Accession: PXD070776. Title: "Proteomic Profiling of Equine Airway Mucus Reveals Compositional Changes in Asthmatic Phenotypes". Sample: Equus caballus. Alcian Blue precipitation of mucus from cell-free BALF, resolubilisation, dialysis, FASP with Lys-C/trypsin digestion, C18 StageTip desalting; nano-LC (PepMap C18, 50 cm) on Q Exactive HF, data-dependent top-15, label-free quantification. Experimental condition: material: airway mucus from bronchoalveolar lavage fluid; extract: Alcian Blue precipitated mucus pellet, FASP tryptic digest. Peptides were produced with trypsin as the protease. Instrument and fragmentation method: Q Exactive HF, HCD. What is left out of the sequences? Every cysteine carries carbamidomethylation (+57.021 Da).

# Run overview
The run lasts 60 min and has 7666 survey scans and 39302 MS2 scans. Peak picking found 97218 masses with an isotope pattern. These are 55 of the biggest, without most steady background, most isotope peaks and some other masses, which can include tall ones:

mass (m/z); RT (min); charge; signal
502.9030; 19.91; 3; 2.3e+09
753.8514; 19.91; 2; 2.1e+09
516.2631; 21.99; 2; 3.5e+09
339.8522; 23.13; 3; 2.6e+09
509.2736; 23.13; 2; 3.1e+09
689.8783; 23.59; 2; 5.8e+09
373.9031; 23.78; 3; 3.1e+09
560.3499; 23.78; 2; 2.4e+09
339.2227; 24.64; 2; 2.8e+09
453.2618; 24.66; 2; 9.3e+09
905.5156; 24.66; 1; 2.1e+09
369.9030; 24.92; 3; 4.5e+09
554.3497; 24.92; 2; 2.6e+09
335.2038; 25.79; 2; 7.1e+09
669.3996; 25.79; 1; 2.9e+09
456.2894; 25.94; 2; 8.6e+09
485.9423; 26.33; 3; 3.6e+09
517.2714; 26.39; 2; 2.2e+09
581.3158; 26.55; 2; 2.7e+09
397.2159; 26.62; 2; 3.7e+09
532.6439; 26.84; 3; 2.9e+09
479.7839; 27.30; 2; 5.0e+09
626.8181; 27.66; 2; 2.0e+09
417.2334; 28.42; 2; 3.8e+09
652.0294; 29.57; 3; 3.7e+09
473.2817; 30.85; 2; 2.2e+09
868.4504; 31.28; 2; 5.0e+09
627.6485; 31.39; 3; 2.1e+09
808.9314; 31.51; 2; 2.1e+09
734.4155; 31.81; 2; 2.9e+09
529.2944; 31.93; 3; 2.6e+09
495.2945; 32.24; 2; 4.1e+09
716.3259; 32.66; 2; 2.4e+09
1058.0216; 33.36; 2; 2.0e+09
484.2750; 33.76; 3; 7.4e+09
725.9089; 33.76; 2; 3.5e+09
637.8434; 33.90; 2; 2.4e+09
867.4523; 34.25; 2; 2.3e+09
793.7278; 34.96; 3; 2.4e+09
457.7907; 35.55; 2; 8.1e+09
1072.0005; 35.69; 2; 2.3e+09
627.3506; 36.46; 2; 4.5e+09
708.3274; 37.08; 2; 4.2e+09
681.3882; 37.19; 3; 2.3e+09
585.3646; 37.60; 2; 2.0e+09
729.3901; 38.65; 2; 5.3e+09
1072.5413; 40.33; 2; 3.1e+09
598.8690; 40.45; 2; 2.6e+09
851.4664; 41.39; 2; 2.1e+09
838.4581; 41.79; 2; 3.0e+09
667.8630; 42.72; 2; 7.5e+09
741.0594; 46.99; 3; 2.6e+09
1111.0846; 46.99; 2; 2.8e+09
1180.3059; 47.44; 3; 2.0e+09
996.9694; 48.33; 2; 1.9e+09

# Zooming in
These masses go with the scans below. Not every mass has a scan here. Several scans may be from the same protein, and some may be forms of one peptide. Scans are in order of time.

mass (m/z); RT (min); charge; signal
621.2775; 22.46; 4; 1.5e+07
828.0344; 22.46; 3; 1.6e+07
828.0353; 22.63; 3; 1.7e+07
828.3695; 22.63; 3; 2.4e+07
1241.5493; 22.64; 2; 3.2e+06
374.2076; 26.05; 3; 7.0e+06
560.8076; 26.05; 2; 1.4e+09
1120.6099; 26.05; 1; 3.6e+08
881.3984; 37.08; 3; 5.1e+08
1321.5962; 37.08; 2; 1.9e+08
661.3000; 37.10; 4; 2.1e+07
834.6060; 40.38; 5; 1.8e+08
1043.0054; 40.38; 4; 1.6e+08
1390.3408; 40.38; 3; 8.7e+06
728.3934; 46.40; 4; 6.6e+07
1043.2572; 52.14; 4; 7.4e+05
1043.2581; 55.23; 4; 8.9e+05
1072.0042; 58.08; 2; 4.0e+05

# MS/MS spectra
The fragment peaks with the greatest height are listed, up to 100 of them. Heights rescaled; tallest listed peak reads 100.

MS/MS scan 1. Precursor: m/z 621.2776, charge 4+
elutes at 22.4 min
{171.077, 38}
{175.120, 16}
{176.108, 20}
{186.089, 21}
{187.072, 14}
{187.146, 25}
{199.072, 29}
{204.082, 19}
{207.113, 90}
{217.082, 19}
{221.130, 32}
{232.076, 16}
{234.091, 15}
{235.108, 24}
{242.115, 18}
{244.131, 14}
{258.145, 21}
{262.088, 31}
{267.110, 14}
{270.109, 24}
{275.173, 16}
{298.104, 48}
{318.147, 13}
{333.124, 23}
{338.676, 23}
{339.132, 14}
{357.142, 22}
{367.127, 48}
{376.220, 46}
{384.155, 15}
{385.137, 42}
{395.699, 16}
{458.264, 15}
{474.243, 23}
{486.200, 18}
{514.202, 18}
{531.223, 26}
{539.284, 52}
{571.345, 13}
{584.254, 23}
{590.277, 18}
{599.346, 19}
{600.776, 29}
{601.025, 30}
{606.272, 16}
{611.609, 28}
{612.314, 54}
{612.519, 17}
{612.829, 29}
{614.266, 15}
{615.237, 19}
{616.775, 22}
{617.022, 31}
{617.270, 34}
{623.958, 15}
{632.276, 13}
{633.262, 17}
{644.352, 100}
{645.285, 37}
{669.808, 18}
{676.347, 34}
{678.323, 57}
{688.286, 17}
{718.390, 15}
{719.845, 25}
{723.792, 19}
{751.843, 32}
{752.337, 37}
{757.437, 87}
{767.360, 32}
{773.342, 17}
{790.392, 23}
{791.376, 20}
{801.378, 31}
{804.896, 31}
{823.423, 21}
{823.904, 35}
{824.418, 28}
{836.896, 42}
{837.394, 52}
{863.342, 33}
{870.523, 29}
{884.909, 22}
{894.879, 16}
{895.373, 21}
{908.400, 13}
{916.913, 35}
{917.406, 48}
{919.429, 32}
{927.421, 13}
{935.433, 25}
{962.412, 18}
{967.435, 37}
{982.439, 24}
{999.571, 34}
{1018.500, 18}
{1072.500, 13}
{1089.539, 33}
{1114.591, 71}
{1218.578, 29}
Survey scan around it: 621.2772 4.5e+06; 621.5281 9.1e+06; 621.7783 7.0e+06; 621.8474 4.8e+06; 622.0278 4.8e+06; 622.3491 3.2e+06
Top hit: QGESFTCAVM(ox)HEAVENHYTQK
Confidence: 99%
Fragment assignments: 186.089 (b2); 258.145 (y2-NH3); 275.173 (y2); 298.104 (b3-NH3); 333.124 (int TCA); 338.676 (y5^2); 376.220 (y3); 384.155 (b4-H2O); 385.137 (b4-NH3); 395.699 (y6^2); 531.223 (b5-H2O); 539.284 (y4); 611.609 (y15^3); 616.775 (parent-H2O^4); 617.022 (parent-NH3^4); 617.270 (parent-NH3^4 M+1); 632.276 (b6-H2O); 633.262 (b6-NH3); 645.285 (y16^3); 669.808 (y11-NH3^2); 676.347 (y5); 678.323 (y11^2); 719.845 (y12-CH4SO^2); 723.792 (b13-H2O^2); 751.843 (y12^2); 790.392 (y6); 801.378 (y13^2); 804.896 (y14-CH4SO^2); 836.896 (y14^2); 837.394 (y14^2 M+1); 863.342 (b8-H2O); 884.909 (y15-CH4SO^2); 894.879 (b16-H2O^2); 895.373 (b16-NH3^2); 908.400 (y15-NH3^2); 916.913 (y15^2); 919.429 (y7); 935.433 (y16-CH4SO^2); 962.412 (b9-H2O); 967.435 (y16^2); 1018.500 (y8); 1072.500 (y9-NH3); 1089.539 (y9); 1218.578 (y10)

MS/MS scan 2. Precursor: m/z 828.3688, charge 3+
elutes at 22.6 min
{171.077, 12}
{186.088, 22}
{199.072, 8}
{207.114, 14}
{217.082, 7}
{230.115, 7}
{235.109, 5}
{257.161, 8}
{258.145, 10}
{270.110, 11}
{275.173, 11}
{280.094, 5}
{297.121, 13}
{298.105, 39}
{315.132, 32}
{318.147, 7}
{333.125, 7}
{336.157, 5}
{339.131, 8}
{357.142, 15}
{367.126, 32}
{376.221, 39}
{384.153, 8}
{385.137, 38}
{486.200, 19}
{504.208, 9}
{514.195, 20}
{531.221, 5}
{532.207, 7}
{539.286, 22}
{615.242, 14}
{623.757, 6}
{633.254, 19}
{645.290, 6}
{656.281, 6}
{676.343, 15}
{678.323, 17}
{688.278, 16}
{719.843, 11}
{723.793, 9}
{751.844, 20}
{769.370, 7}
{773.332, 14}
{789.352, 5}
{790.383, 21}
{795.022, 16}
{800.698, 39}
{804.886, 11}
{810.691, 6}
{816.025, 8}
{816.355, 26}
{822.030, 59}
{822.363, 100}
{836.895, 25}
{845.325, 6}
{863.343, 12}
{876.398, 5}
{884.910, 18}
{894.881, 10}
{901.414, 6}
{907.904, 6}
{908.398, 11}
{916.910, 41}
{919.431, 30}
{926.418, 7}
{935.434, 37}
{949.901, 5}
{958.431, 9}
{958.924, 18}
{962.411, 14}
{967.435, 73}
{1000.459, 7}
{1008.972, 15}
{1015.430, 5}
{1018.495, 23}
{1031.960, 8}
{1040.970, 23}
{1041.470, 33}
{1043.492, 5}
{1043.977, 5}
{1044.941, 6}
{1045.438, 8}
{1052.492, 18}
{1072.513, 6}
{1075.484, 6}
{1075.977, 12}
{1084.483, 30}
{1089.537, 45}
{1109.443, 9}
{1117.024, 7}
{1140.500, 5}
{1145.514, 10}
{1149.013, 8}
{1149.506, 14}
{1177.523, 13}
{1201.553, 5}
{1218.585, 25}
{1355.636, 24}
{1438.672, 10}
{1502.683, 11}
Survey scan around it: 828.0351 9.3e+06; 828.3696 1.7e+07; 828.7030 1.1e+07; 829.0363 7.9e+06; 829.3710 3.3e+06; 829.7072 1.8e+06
Top hit: QGESFTCAVM(ox)HEAVENHYTQK via the M+1 peak
Confidence: 99%
Fragment assignments: 186.088 (b2); 199.072 (int ES-H2O); 207.114 (int SF-CO); 217.082 (int ES); 230.115 (int TQ); 235.109 (int SF); 257.161 (y2-H2O); 258.145 (y2-NH3); 275.173 (y2); 297.121 (b3-H2O); 298.105 (b3-NH3); 315.132 (b3); 318.147 (int AVM(ox)); 333.125 (int TCA); 336.157 (int SFT); 376.221 (y3); 384.153 (b4-H2O); 385.137 (b4-NH3); 531.221 (b5-H2O); 532.207 (b5-NH3); 539.286 (y4); 623.757 (b11-H2O^2); 633.254 (b6-NH3); 676.343 (y5); 678.323 (y11^2); 688.278 (b12-H2O^2); 719.843 (y12-CH4SO^2); 723.793 (b13-H2O^2); 751.844 (y12^2); 773.332 (b14-H2O^2); 790.383 (y6); 822.030 (parent-H2O^3); 822.363 (parent-NH3^3); 836.895 (y14^2); 863.343 (b8-H2O); 884.910 (y15-CH4SO^2); 894.881 (b16-H2O^2); 901.414 (y7-H2O); 907.904 (y15-H2O^2); 908.398 (y15-NH3^2); 916.910 (y15^2); 919.431 (y7); 935.434 (y16-CH4SO^2); 958.431 (y16-H2O^2); 958.924 (y16-NH3^2); 962.411 (b9-H2O); 967.435 (y16^2); 1008.972 (y17-CH4SO^2); 1018.495 (y8); 1031.960 (y17-H2O^2); 1040.970 (y17^2); 1041.470 (y17^2 M+1); 1044.941 (b18-H2O^2); 1045.438 (b18-H2O^2 M+1); 1052.492 (y18-CH4SO^2); 1072.513 (y9-NH3); 1075.484 (y18-H2O^2); 1075.977 (y18-NH3^2); 1084.483 (y18^2); 1089.537 (y9); 1109.443 (b10-H2O); 1140.500 (y19-NH3^2); 1145.514 (y20-CH4SO^2); 1149.013 (y19^2); 1149.506 (y19^2 M+1); 1177.523 (y20^2); 1201.553 (y10-NH3); 1218.585 (y10); 1355.636 (y11); 1438.672 (y12-CH4SO); 1502.683 (y12)

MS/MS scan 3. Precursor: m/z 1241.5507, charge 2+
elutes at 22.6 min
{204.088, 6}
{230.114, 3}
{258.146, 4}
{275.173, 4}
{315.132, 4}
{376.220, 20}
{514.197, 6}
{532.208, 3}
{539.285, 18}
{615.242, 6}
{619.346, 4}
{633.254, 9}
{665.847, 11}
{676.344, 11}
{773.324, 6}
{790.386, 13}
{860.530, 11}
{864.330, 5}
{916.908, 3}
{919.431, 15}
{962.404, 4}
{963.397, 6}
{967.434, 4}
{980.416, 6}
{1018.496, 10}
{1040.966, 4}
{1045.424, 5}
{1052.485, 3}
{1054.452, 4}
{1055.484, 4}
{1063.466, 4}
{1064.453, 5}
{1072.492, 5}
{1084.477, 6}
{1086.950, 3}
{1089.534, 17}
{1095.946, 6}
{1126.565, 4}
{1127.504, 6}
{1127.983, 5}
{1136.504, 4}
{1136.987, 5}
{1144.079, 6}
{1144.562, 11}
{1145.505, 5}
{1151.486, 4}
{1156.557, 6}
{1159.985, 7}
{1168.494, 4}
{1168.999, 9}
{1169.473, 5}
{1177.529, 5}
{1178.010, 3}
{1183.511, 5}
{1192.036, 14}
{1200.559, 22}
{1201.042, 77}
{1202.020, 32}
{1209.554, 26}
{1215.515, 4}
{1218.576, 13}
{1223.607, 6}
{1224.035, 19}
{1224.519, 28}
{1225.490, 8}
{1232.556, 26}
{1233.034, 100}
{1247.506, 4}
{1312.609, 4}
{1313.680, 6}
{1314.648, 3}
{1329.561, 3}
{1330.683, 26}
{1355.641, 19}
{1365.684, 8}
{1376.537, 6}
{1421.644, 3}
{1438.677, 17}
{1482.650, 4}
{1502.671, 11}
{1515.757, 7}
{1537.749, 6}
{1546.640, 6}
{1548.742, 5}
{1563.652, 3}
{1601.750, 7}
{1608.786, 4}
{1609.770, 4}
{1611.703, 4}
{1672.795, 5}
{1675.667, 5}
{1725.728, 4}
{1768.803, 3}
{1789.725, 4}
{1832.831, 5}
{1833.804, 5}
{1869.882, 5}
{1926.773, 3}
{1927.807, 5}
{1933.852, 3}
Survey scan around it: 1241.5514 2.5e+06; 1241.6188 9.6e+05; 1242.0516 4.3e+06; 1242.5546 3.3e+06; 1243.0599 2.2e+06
The same neutral mass as scan 1, at another charge and at about the same time. Shared peaks include scan 1's y5, y6, y7, y8, y9, y10, y15^2 and y16^2.
Top hit: QGESFTCAVM(ox)HEAVENHYTQK
Confidence: 99%
Fragment assignments: 230.114 (int TQ); 258.146 (y2-NH3); 275.173 (y2); 315.132 (b3); 376.220 (y3); 532.208 (b5-NH3); 539.285 (y4); 633.254 (b6-NH3); 676.344 (y5); 773.324 (b14-H2O^2); 790.386 (y6); 864.330 (b8-NH3); 916.908 (y15^2); 919.431 (y7); 962.404 (b9-H2O); 963.397 (b9-NH3); 967.434 (y16^2); 980.416 (b9); 1018.496 (y8); 1040.966 (y17^2); 1045.424 (b18-NH3^2); 1052.485 (y18-CH4SO^2); 1084.477 (y18^2); 1089.534 (y9); 1095.946 (b19-NH3^2); 1159.985 (b20-NH3^2); 1168.494 (b20^2); 1168.999 (y20-NH3^2); 1177.529 (y20^2); 1200.559 (y10-H2O); 1209.554 (parent-CH4SO^2); 1218.576 (y10); 1232.556 (parent-H2O^2); 1233.034 (parent-NH3^2); 1329.561 (b12-CH4SO); 1355.641 (y11); 1376.537 (b12-NH3); 1438.677 (y12-CH4SO); 1502.671 (y12); 1537.749 (y13-CH4SO); 1546.640 (b14-NH3); 1563.652 (b14); 1601.750 (y13); 1608.786 (y14-CH4SO); 1672.795 (y14); 1675.667 (b15-NH3); 1768.803 (y15-CH4SO); 1789.725 (b16-NH3); 1832.831 (y15); 1926.773 (b17-NH3); 1933.852 (y16)

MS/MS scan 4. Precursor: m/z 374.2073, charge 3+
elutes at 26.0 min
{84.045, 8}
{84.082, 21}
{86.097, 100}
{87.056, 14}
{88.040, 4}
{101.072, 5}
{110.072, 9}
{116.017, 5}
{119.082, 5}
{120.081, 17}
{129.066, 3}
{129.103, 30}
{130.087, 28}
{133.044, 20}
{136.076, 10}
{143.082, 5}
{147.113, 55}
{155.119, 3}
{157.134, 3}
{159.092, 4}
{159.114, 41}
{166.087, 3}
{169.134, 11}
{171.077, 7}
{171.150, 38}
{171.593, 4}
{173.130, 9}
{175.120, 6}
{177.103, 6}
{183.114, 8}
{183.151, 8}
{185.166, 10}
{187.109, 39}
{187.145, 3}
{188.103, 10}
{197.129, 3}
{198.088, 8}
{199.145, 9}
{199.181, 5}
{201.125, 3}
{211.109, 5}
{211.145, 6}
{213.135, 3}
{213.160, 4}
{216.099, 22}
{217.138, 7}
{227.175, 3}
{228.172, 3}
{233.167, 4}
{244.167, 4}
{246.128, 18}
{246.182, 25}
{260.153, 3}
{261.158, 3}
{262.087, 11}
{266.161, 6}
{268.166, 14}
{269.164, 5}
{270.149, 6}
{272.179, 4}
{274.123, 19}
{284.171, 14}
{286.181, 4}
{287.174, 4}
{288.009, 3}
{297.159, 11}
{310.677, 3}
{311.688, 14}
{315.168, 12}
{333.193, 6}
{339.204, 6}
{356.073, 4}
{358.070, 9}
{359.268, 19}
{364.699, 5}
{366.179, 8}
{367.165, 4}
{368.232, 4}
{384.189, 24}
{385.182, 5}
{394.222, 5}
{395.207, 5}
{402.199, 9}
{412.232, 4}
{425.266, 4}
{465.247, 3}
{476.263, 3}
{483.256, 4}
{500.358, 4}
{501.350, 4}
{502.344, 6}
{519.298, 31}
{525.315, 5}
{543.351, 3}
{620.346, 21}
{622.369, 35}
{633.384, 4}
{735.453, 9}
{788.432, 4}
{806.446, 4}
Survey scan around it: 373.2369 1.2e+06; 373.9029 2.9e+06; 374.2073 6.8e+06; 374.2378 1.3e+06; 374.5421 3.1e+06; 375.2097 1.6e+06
Top hit: NTVSVTCLVK
Confidence: 99%
Fragment assignments: 84.082 (Imm-K-NH3); 86.097 (Imm-L/I); 87.056 (a1); 129.103 (y1-H2O); 130.087 (y1-NH3); 133.044 (Imm-C(cam)); 147.113 (y1); 188.103 (a2); 198.088 (b2-H2O); 216.099 (b2); 228.172 (y2-H2O); 246.182 (y2); 260.153 (y4^2); 287.174 (a3); 297.159 (b3-H2O); 310.677 (y5^2); 315.168 (b3); 359.268 (y3); 384.189 (b4-H2O); 402.199 (b4); 483.256 (b5-H2O); 519.298 (y4); 620.346 (y5); 788.432 (y7-H2O); 806.446 (y7)

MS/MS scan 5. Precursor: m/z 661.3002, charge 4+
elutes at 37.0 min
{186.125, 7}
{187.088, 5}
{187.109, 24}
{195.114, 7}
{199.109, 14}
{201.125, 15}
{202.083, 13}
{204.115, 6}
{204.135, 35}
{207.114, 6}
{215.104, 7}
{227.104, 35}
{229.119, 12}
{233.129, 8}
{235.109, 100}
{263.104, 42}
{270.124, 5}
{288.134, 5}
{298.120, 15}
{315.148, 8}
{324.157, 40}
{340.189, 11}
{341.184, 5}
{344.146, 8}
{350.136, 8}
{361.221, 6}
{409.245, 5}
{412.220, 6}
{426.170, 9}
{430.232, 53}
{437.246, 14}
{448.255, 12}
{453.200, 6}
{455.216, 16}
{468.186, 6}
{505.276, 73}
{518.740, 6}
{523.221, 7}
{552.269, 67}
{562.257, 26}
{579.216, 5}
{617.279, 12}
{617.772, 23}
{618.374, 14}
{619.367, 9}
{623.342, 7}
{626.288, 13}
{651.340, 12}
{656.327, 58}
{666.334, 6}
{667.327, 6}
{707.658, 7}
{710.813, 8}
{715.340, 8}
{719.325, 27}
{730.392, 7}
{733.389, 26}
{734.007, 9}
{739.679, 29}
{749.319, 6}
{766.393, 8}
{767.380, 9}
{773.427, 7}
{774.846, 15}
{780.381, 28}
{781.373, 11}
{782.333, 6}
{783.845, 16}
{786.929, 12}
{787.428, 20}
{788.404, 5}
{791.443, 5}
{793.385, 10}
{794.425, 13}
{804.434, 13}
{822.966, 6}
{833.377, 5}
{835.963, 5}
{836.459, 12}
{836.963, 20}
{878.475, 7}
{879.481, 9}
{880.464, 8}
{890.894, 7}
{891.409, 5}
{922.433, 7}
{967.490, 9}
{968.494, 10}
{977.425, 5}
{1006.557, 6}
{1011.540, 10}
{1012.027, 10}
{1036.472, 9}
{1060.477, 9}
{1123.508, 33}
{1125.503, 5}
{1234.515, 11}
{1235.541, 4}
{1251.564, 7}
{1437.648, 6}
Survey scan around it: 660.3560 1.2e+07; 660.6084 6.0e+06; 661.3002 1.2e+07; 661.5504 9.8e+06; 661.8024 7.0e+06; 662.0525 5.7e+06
Top hit: DFYPPEIDVEWQSNEHPEPEGK
Confidence: 99%
Fragment assignments: 186.125 (y2-H2O); 187.109 (y2-NH3); 195.114 (int PP); 199.109 (int PE-CO); 201.125 (int ID-CO); 202.083 (int SN); 204.135 (y2); 215.104 (int DV); 227.104 (int PE); 229.119 (int ID); 235.109 (a2); 263.104 (b2); 315.148 (int WQ); 324.157 (int PPE); 340.189 (int PEI); 344.146 (int DVE); 412.220 (y4-H2O); 426.170 (b3); 430.232 (y4); 453.200 (y8-NH3^2); 455.216 (int PEID); 468.186 (int SNEH); 518.740 (y9^2); 523.221 (b4); 552.269 (int PPEID); 562.257 (y10^2); 617.279 (y11-H2O^2); 617.772 (y11-NH3^2); 626.288 (y11^2); 651.340 (int PPEIDV); 656.327 (y6); 710.813 (y12-NH3^2); 719.325 (y12^2); 739.679 (y19^3); 749.319 (b6); 774.846 (y13-H2O^2); 783.845 (y13^2); 793.385 (y7); 833.377 (y14^2); 890.894 (y15^2); 922.433 (y8); 977.425 (b8); 1036.472 (y9); 1060.477 (y18^2); 1123.508 (y10); 1251.564 (y11); 1437.648 (y12)

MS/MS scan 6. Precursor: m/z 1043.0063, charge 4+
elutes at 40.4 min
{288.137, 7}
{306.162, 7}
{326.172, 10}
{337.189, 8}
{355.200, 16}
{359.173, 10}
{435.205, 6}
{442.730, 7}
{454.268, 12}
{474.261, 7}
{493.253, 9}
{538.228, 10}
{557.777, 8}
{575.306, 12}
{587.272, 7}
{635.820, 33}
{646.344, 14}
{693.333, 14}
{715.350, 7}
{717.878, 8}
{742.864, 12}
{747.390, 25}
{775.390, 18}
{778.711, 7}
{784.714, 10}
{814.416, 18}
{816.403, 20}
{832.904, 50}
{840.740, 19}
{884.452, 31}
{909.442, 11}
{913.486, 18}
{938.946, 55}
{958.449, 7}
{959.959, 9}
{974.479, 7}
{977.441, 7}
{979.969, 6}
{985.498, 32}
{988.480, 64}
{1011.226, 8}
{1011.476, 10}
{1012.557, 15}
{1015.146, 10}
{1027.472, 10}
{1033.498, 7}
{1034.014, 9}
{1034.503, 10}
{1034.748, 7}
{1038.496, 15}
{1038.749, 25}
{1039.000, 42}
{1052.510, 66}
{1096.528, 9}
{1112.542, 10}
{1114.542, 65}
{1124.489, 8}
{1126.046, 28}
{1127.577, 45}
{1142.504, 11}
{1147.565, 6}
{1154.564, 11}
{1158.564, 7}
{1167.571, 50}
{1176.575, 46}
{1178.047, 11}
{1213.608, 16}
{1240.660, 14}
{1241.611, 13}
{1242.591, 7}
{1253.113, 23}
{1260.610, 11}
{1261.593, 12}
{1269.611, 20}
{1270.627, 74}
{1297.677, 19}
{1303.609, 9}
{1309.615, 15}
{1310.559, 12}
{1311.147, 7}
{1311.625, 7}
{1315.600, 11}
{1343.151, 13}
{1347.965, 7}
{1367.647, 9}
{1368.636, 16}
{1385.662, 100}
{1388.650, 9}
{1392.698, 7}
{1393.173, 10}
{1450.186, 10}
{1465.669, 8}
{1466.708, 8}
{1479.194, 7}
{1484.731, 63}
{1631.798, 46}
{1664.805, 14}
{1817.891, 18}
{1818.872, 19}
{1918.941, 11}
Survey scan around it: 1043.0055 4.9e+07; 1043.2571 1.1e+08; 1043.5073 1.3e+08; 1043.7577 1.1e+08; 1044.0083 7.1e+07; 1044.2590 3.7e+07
Top hit: KPEVTCVVVDLGHDDPDVQFTWFVDGVETHTATTEPK
Confidence: 99%
Fragment assignments: 288.137 (int TW); 326.172 (int PEV); 337.189 (b3-H2O); 355.200 (b3); 435.205 (int FTW); 442.730 (y8^2); 454.268 (b4); 474.261 (y4); 493.253 (y9^2); 557.777 (y10^2); 575.306 (y5); 635.820 (y12^2); 646.344 (y6); 693.333 (y13^2); 715.350 (b6); 717.878 (b13^2); 742.864 (y14^2); 747.390 (y7); 775.390 (b14^2); 784.714 (b21^3); 814.416 (b7); 816.403 (y15^2); 832.904 (b15^2); 884.452 (y8); 909.442 (y16^2); 913.486 (b8); 938.946 (b17^2); 959.959 (y17^2); 979.969 (b18-NH3^2); 985.498 (y9); 988.480 (b18^2); 1012.557 (b9); 1033.498 (y18^2); 1038.496 (parent-H2O^4); 1038.749 (parent-NH3^4); 1039.000 (parent-NH3^4 M+1); 1052.510 (b19^2); 1096.528 (y10-H2O); 1114.542 (y10); 1126.046 (b20^2); 1127.577 (b10); 1167.571 (b21-H2O^2); 1176.575 (b21^2); 1213.608 (y11); 1240.660 (b11); 1253.113 (y22^2); 1260.610 (b22-H2O^2); 1269.611 (b22^2); 1270.627 (y12); 1297.677 (b12); 1343.151 (b23^2); 1367.647 (y13-H2O); 1368.636 (y13-NH3); 1385.662 (y13); 1450.186 (b25^2); 1466.708 (y14-H2O); 1484.731 (y14); 1631.798 (y15); 1664.805 (b15); 1817.891 (y16); 1918.941 (y17)

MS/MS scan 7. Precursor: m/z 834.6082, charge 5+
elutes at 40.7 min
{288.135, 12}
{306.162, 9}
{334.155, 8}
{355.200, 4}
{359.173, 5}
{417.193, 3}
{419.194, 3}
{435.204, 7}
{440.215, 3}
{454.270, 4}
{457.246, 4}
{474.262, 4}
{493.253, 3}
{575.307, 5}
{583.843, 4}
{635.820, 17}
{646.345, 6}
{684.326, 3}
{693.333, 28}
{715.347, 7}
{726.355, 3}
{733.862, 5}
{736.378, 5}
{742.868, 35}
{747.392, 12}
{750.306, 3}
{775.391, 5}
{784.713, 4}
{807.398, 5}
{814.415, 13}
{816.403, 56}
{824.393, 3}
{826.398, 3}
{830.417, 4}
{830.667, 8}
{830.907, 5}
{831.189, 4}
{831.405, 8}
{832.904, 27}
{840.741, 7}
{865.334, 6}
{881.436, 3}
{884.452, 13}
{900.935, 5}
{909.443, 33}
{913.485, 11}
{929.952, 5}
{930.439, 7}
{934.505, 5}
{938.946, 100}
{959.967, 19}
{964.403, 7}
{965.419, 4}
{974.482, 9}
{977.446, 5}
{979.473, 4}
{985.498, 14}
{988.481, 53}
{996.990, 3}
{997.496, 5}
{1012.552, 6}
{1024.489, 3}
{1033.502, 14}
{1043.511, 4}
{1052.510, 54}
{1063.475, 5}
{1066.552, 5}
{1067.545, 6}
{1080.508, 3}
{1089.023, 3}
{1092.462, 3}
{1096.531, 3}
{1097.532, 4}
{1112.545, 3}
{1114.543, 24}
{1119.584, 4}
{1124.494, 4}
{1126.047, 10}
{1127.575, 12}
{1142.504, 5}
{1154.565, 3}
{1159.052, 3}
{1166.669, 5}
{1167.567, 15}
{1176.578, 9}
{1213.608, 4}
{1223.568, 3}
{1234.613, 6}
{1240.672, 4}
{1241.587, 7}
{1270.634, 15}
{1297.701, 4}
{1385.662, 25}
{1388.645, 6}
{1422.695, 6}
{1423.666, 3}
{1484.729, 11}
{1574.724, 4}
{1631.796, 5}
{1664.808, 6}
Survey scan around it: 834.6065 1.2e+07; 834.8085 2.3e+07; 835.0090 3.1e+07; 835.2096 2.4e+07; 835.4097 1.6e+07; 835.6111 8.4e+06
The same neutral mass as scan 6, in a different charge state and at about the same time. Shared peaks include scan 6's y13^2, y14, y14^2, y15, y15^2, y16^2, y17^2 and y18^2.
Top hit: KPEVTCVVVDLGHDDPDVQFTWFVDGVETHTATTEPK
Confidence: 99%
Fragment assignments: 288.135 (int TW); 306.162 (int WF-CO); 334.155 (int WF); 355.200 (b3); 359.173 (int CVV); 417.193 (int FTW-H2O); 419.194 (int FVDG); 435.204 (int FTW); 440.215 (int PDVQ); 454.270 (b4); 457.246 (b8^2); 474.262 (y4); 493.253 (y9^2); 575.307 (y5); 635.820 (y12^2); 646.345 (y6); 684.326 (y13-H2O^2); 693.333 (y13^2); 715.347 (b6); 733.862 (y14-H2O^2); 742.868 (y14^2); 747.392 (y7); 775.391 (b14^2); 784.713 (b21^3); 807.398 (y15-H2O^2); 814.415 (b7); 816.403 (y15^2); 824.393 (b15-NH3^2); 832.904 (b15^2); 881.436 (b16^2); 884.452 (y8); 900.935 (y16-NH3^2); 909.443 (y16^2); 913.485 (b8); 930.439 (b17-NH3^2); 938.946 (b17^2); 959.967 (y17^2); 979.473 (b18-H2O^2); 985.498 (y9); 988.481 (b18^2); 1012.552 (b9); 1024.489 (y18-H2O^2); 1033.502 (y18^2); 1043.511 (b19-H2O^2); 1052.510 (b19^2); 1089.023 (y19-NH3^2); 1096.531 (y10-H2O); 1097.532 (y19^2); 1114.543 (y10); 1126.047 (b20^2); 1127.575 (b10); 1167.567 (b21-H2O^2); 1176.578 (b21^2); 1213.608 (y11); 1240.672 (b11); 1270.634 (y12); 1385.662 (y13); 1484.729 (y14); 1631.796 (y15); 1664.808 (b15)

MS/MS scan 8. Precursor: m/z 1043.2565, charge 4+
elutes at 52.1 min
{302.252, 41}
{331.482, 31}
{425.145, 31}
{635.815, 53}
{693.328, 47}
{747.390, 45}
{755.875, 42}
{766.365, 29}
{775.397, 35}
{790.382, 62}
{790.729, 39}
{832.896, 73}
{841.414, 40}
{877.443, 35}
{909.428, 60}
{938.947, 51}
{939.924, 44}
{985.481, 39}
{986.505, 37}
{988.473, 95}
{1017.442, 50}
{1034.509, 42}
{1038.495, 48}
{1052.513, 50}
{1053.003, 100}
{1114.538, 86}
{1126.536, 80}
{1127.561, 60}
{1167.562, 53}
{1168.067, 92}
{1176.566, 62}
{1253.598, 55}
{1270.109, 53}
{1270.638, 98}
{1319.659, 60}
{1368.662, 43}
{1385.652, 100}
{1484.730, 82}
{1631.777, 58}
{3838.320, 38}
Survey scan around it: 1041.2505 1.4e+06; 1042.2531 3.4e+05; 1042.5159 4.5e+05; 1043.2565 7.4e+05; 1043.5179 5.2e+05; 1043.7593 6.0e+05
Top hit: KPEVTCVVVDLGHDDPDVQFTWFVDGVETHTATTEPK via the M+1 peak
Confidence: 75%
Other candidates: KPEVTCVVVDLGHDDPDVQ(deam)FTWFVDGVETHTATTEPK (prob. 15%)
The 1 Da shift has two readings: isotope or deamidation.
Fragment assignments for the first candidate: 635.815 (y12^2); 693.328 (y13^2); 747.390 (y7); 775.397 (b14^2); 832.896 (b15^2); 909.428 (y16^2); 938.947 (b17^2); 985.481 (y9); 988.473 (b18^2); 1038.495 (parent-H2O^4); 1052.513 (b19^2); 1114.538 (y10); 1127.561 (b10); 1167.562 (b21-H2O^2); 1168.067 (b21-NH3^2); 1176.566 (b21^2); 1253.598 (y12-NH3); 1270.638 (y12); 1385.652 (y13); 1484.730 (y14); 1631.777 (y15)

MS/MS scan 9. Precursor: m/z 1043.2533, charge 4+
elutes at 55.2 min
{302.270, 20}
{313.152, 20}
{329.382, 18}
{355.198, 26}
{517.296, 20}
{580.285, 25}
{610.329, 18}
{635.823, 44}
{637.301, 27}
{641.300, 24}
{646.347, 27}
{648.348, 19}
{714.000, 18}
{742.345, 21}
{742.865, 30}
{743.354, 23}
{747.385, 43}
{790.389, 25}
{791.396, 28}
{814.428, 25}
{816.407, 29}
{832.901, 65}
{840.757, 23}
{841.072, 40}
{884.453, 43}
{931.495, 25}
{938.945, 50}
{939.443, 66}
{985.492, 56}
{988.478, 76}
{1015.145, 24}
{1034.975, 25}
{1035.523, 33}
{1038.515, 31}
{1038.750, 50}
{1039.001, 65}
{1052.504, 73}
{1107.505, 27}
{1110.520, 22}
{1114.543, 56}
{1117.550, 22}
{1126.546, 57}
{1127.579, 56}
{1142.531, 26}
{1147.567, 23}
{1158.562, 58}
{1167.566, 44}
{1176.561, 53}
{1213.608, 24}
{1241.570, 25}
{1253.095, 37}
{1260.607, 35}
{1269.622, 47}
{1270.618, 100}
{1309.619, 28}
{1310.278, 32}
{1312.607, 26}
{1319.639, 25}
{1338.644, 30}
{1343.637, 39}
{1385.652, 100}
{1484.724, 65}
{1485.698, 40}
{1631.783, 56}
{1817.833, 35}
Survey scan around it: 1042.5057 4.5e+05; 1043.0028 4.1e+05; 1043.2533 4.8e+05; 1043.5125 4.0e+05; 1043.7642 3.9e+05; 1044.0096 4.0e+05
Top hit: KPEVTCVVVDLGHDDPDVQFTWFVDGVETHTATTEPK via the M+1 peak
Confidence: 85%
Fragment assignments: 355.198 (b3); 635.823 (y12^2); 646.347 (y6); 742.865 (y14^2); 747.385 (y7); 814.428 (b7); 816.407 (y15^2); 832.901 (b15^2); 884.453 (y8); 938.945 (b17^2); 939.443 (b17^2 M+1); 985.492 (y9); 988.478 (b18^2); 1038.515 (parent-H2O^4); 1038.750 (parent-NH3^4); 1039.001 (parent-NH3^4 M+1); 1052.504 (b19^2); 1114.543 (y10); 1127.579 (b10); 1167.566 (b21-H2O^2); 1176.561 (b21^2); 1213.608 (y11); 1253.095 (y22^2); 1260.607 (b22-H2O^2); 1269.622 (b22^2); 1270.618 (y12); 1385.652 (y13); 1484.724 (y14); 1631.783 (y15)

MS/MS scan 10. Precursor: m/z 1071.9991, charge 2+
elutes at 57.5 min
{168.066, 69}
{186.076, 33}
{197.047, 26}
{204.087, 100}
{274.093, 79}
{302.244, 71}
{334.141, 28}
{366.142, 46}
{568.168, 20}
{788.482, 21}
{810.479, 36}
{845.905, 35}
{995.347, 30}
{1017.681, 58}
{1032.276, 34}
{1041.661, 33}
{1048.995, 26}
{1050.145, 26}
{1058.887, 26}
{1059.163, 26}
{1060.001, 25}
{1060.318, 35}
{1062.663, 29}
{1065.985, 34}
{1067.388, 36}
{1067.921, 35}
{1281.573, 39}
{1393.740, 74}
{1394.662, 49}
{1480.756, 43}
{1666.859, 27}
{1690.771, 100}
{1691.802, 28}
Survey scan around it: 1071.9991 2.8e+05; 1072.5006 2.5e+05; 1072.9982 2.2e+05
Top hit: YSTTPAQLN(deam)SDGSYFLYSK
Confidence: 50%
Fragment assignments: 334.141 (b3-H2O); 845.905 (y15^2); 1281.573 (y11); 1394.662 (y12); 1690.771 (y15)

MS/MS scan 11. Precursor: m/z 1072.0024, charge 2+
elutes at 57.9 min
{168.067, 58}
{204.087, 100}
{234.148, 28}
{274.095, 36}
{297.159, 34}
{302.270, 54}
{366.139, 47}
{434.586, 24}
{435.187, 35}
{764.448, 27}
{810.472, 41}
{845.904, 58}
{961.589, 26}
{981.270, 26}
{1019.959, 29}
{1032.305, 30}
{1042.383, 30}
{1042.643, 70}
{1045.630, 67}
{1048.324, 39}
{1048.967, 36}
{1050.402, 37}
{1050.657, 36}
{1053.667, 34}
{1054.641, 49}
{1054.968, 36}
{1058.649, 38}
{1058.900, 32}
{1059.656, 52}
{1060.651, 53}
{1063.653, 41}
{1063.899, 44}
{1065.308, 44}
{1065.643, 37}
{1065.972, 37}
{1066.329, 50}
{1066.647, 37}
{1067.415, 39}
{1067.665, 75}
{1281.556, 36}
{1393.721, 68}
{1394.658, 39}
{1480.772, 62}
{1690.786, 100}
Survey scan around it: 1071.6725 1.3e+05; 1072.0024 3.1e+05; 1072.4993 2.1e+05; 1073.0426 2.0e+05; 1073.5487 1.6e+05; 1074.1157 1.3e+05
Top hit: YSTTPAQLDSDGSYFLYSK
Confidence: 55%
Fragment assignments: 234.148 (y2); 435.187 (b4-H2O); 845.904 (y15^2); 1281.556 (y11); 1394.658 (y12); 1690.786 (y15)

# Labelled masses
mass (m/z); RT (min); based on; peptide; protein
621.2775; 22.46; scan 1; QGESFTCAVM(ox)HEAVENHYTQK; IGHM
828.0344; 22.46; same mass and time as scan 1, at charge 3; QGESFTCAVM(ox)HEAVENHYTQK; IGHM
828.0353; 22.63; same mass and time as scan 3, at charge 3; QGESFTCAVM(ox)HEAVENHYTQK; IGHM
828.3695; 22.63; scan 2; QGESFTCAVM(ox)HEAVENHYTQK via the M+1 peak; IGHM
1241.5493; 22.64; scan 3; QGESFTCAVM(ox)HEAVENHYTQK; IGHM
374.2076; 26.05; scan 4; NTVSVTCLVK; IGHM
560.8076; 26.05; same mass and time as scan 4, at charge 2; NTVSVTCLVK; IGHM
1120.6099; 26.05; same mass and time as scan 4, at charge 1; NTVSVTCLVK; IGHM
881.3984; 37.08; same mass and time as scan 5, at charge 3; DFYPPEIDVEWQSNEHPEPEGK; IGHM
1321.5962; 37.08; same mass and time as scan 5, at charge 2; DFYPPEIDVEWQSNEHPEPEGK; IGHM
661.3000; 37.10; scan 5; DFYPPEIDVEWQSNEHPEPEGK; IGHM
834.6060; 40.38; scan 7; KPEVTCVVVDLGHDDPDVQFTWFVDGVETHTATTEPK; IGHM
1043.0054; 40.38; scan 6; KPEVTCVVVDLGHDDPDVQFTWFVDGVETHTATTEPK; IGHM
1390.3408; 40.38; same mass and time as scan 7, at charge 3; KPEVTCVVVDLGHDDPDVQFTWFVDGVETHTATTEPK; IGHM
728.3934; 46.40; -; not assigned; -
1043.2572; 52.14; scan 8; KPEVTCVVVDLGHDDPDVQFTWFVDGVETHTATTEPK via the M+1 peak (uncertain); IGHM
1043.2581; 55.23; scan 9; KPEVTCVVVDLGHDDPDVQFTWFVDGVETHTATTEPK via the M+1 peak; IGHM
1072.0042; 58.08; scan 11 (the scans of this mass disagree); YSTTPAQLDSDGSYFLYSK (uncertain); IGHM, if the peptide is right

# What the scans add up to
- Scans 1, 2, 3, 4, 5, 6, 7, 8 and 9: 4 peptides of Immunoglobulin heavy constant mu (IGHM, H9GZQ9). These scans cover residues 263-299, 368-399 and 428-448 of its 525 residues. Scan 10 may belong here too.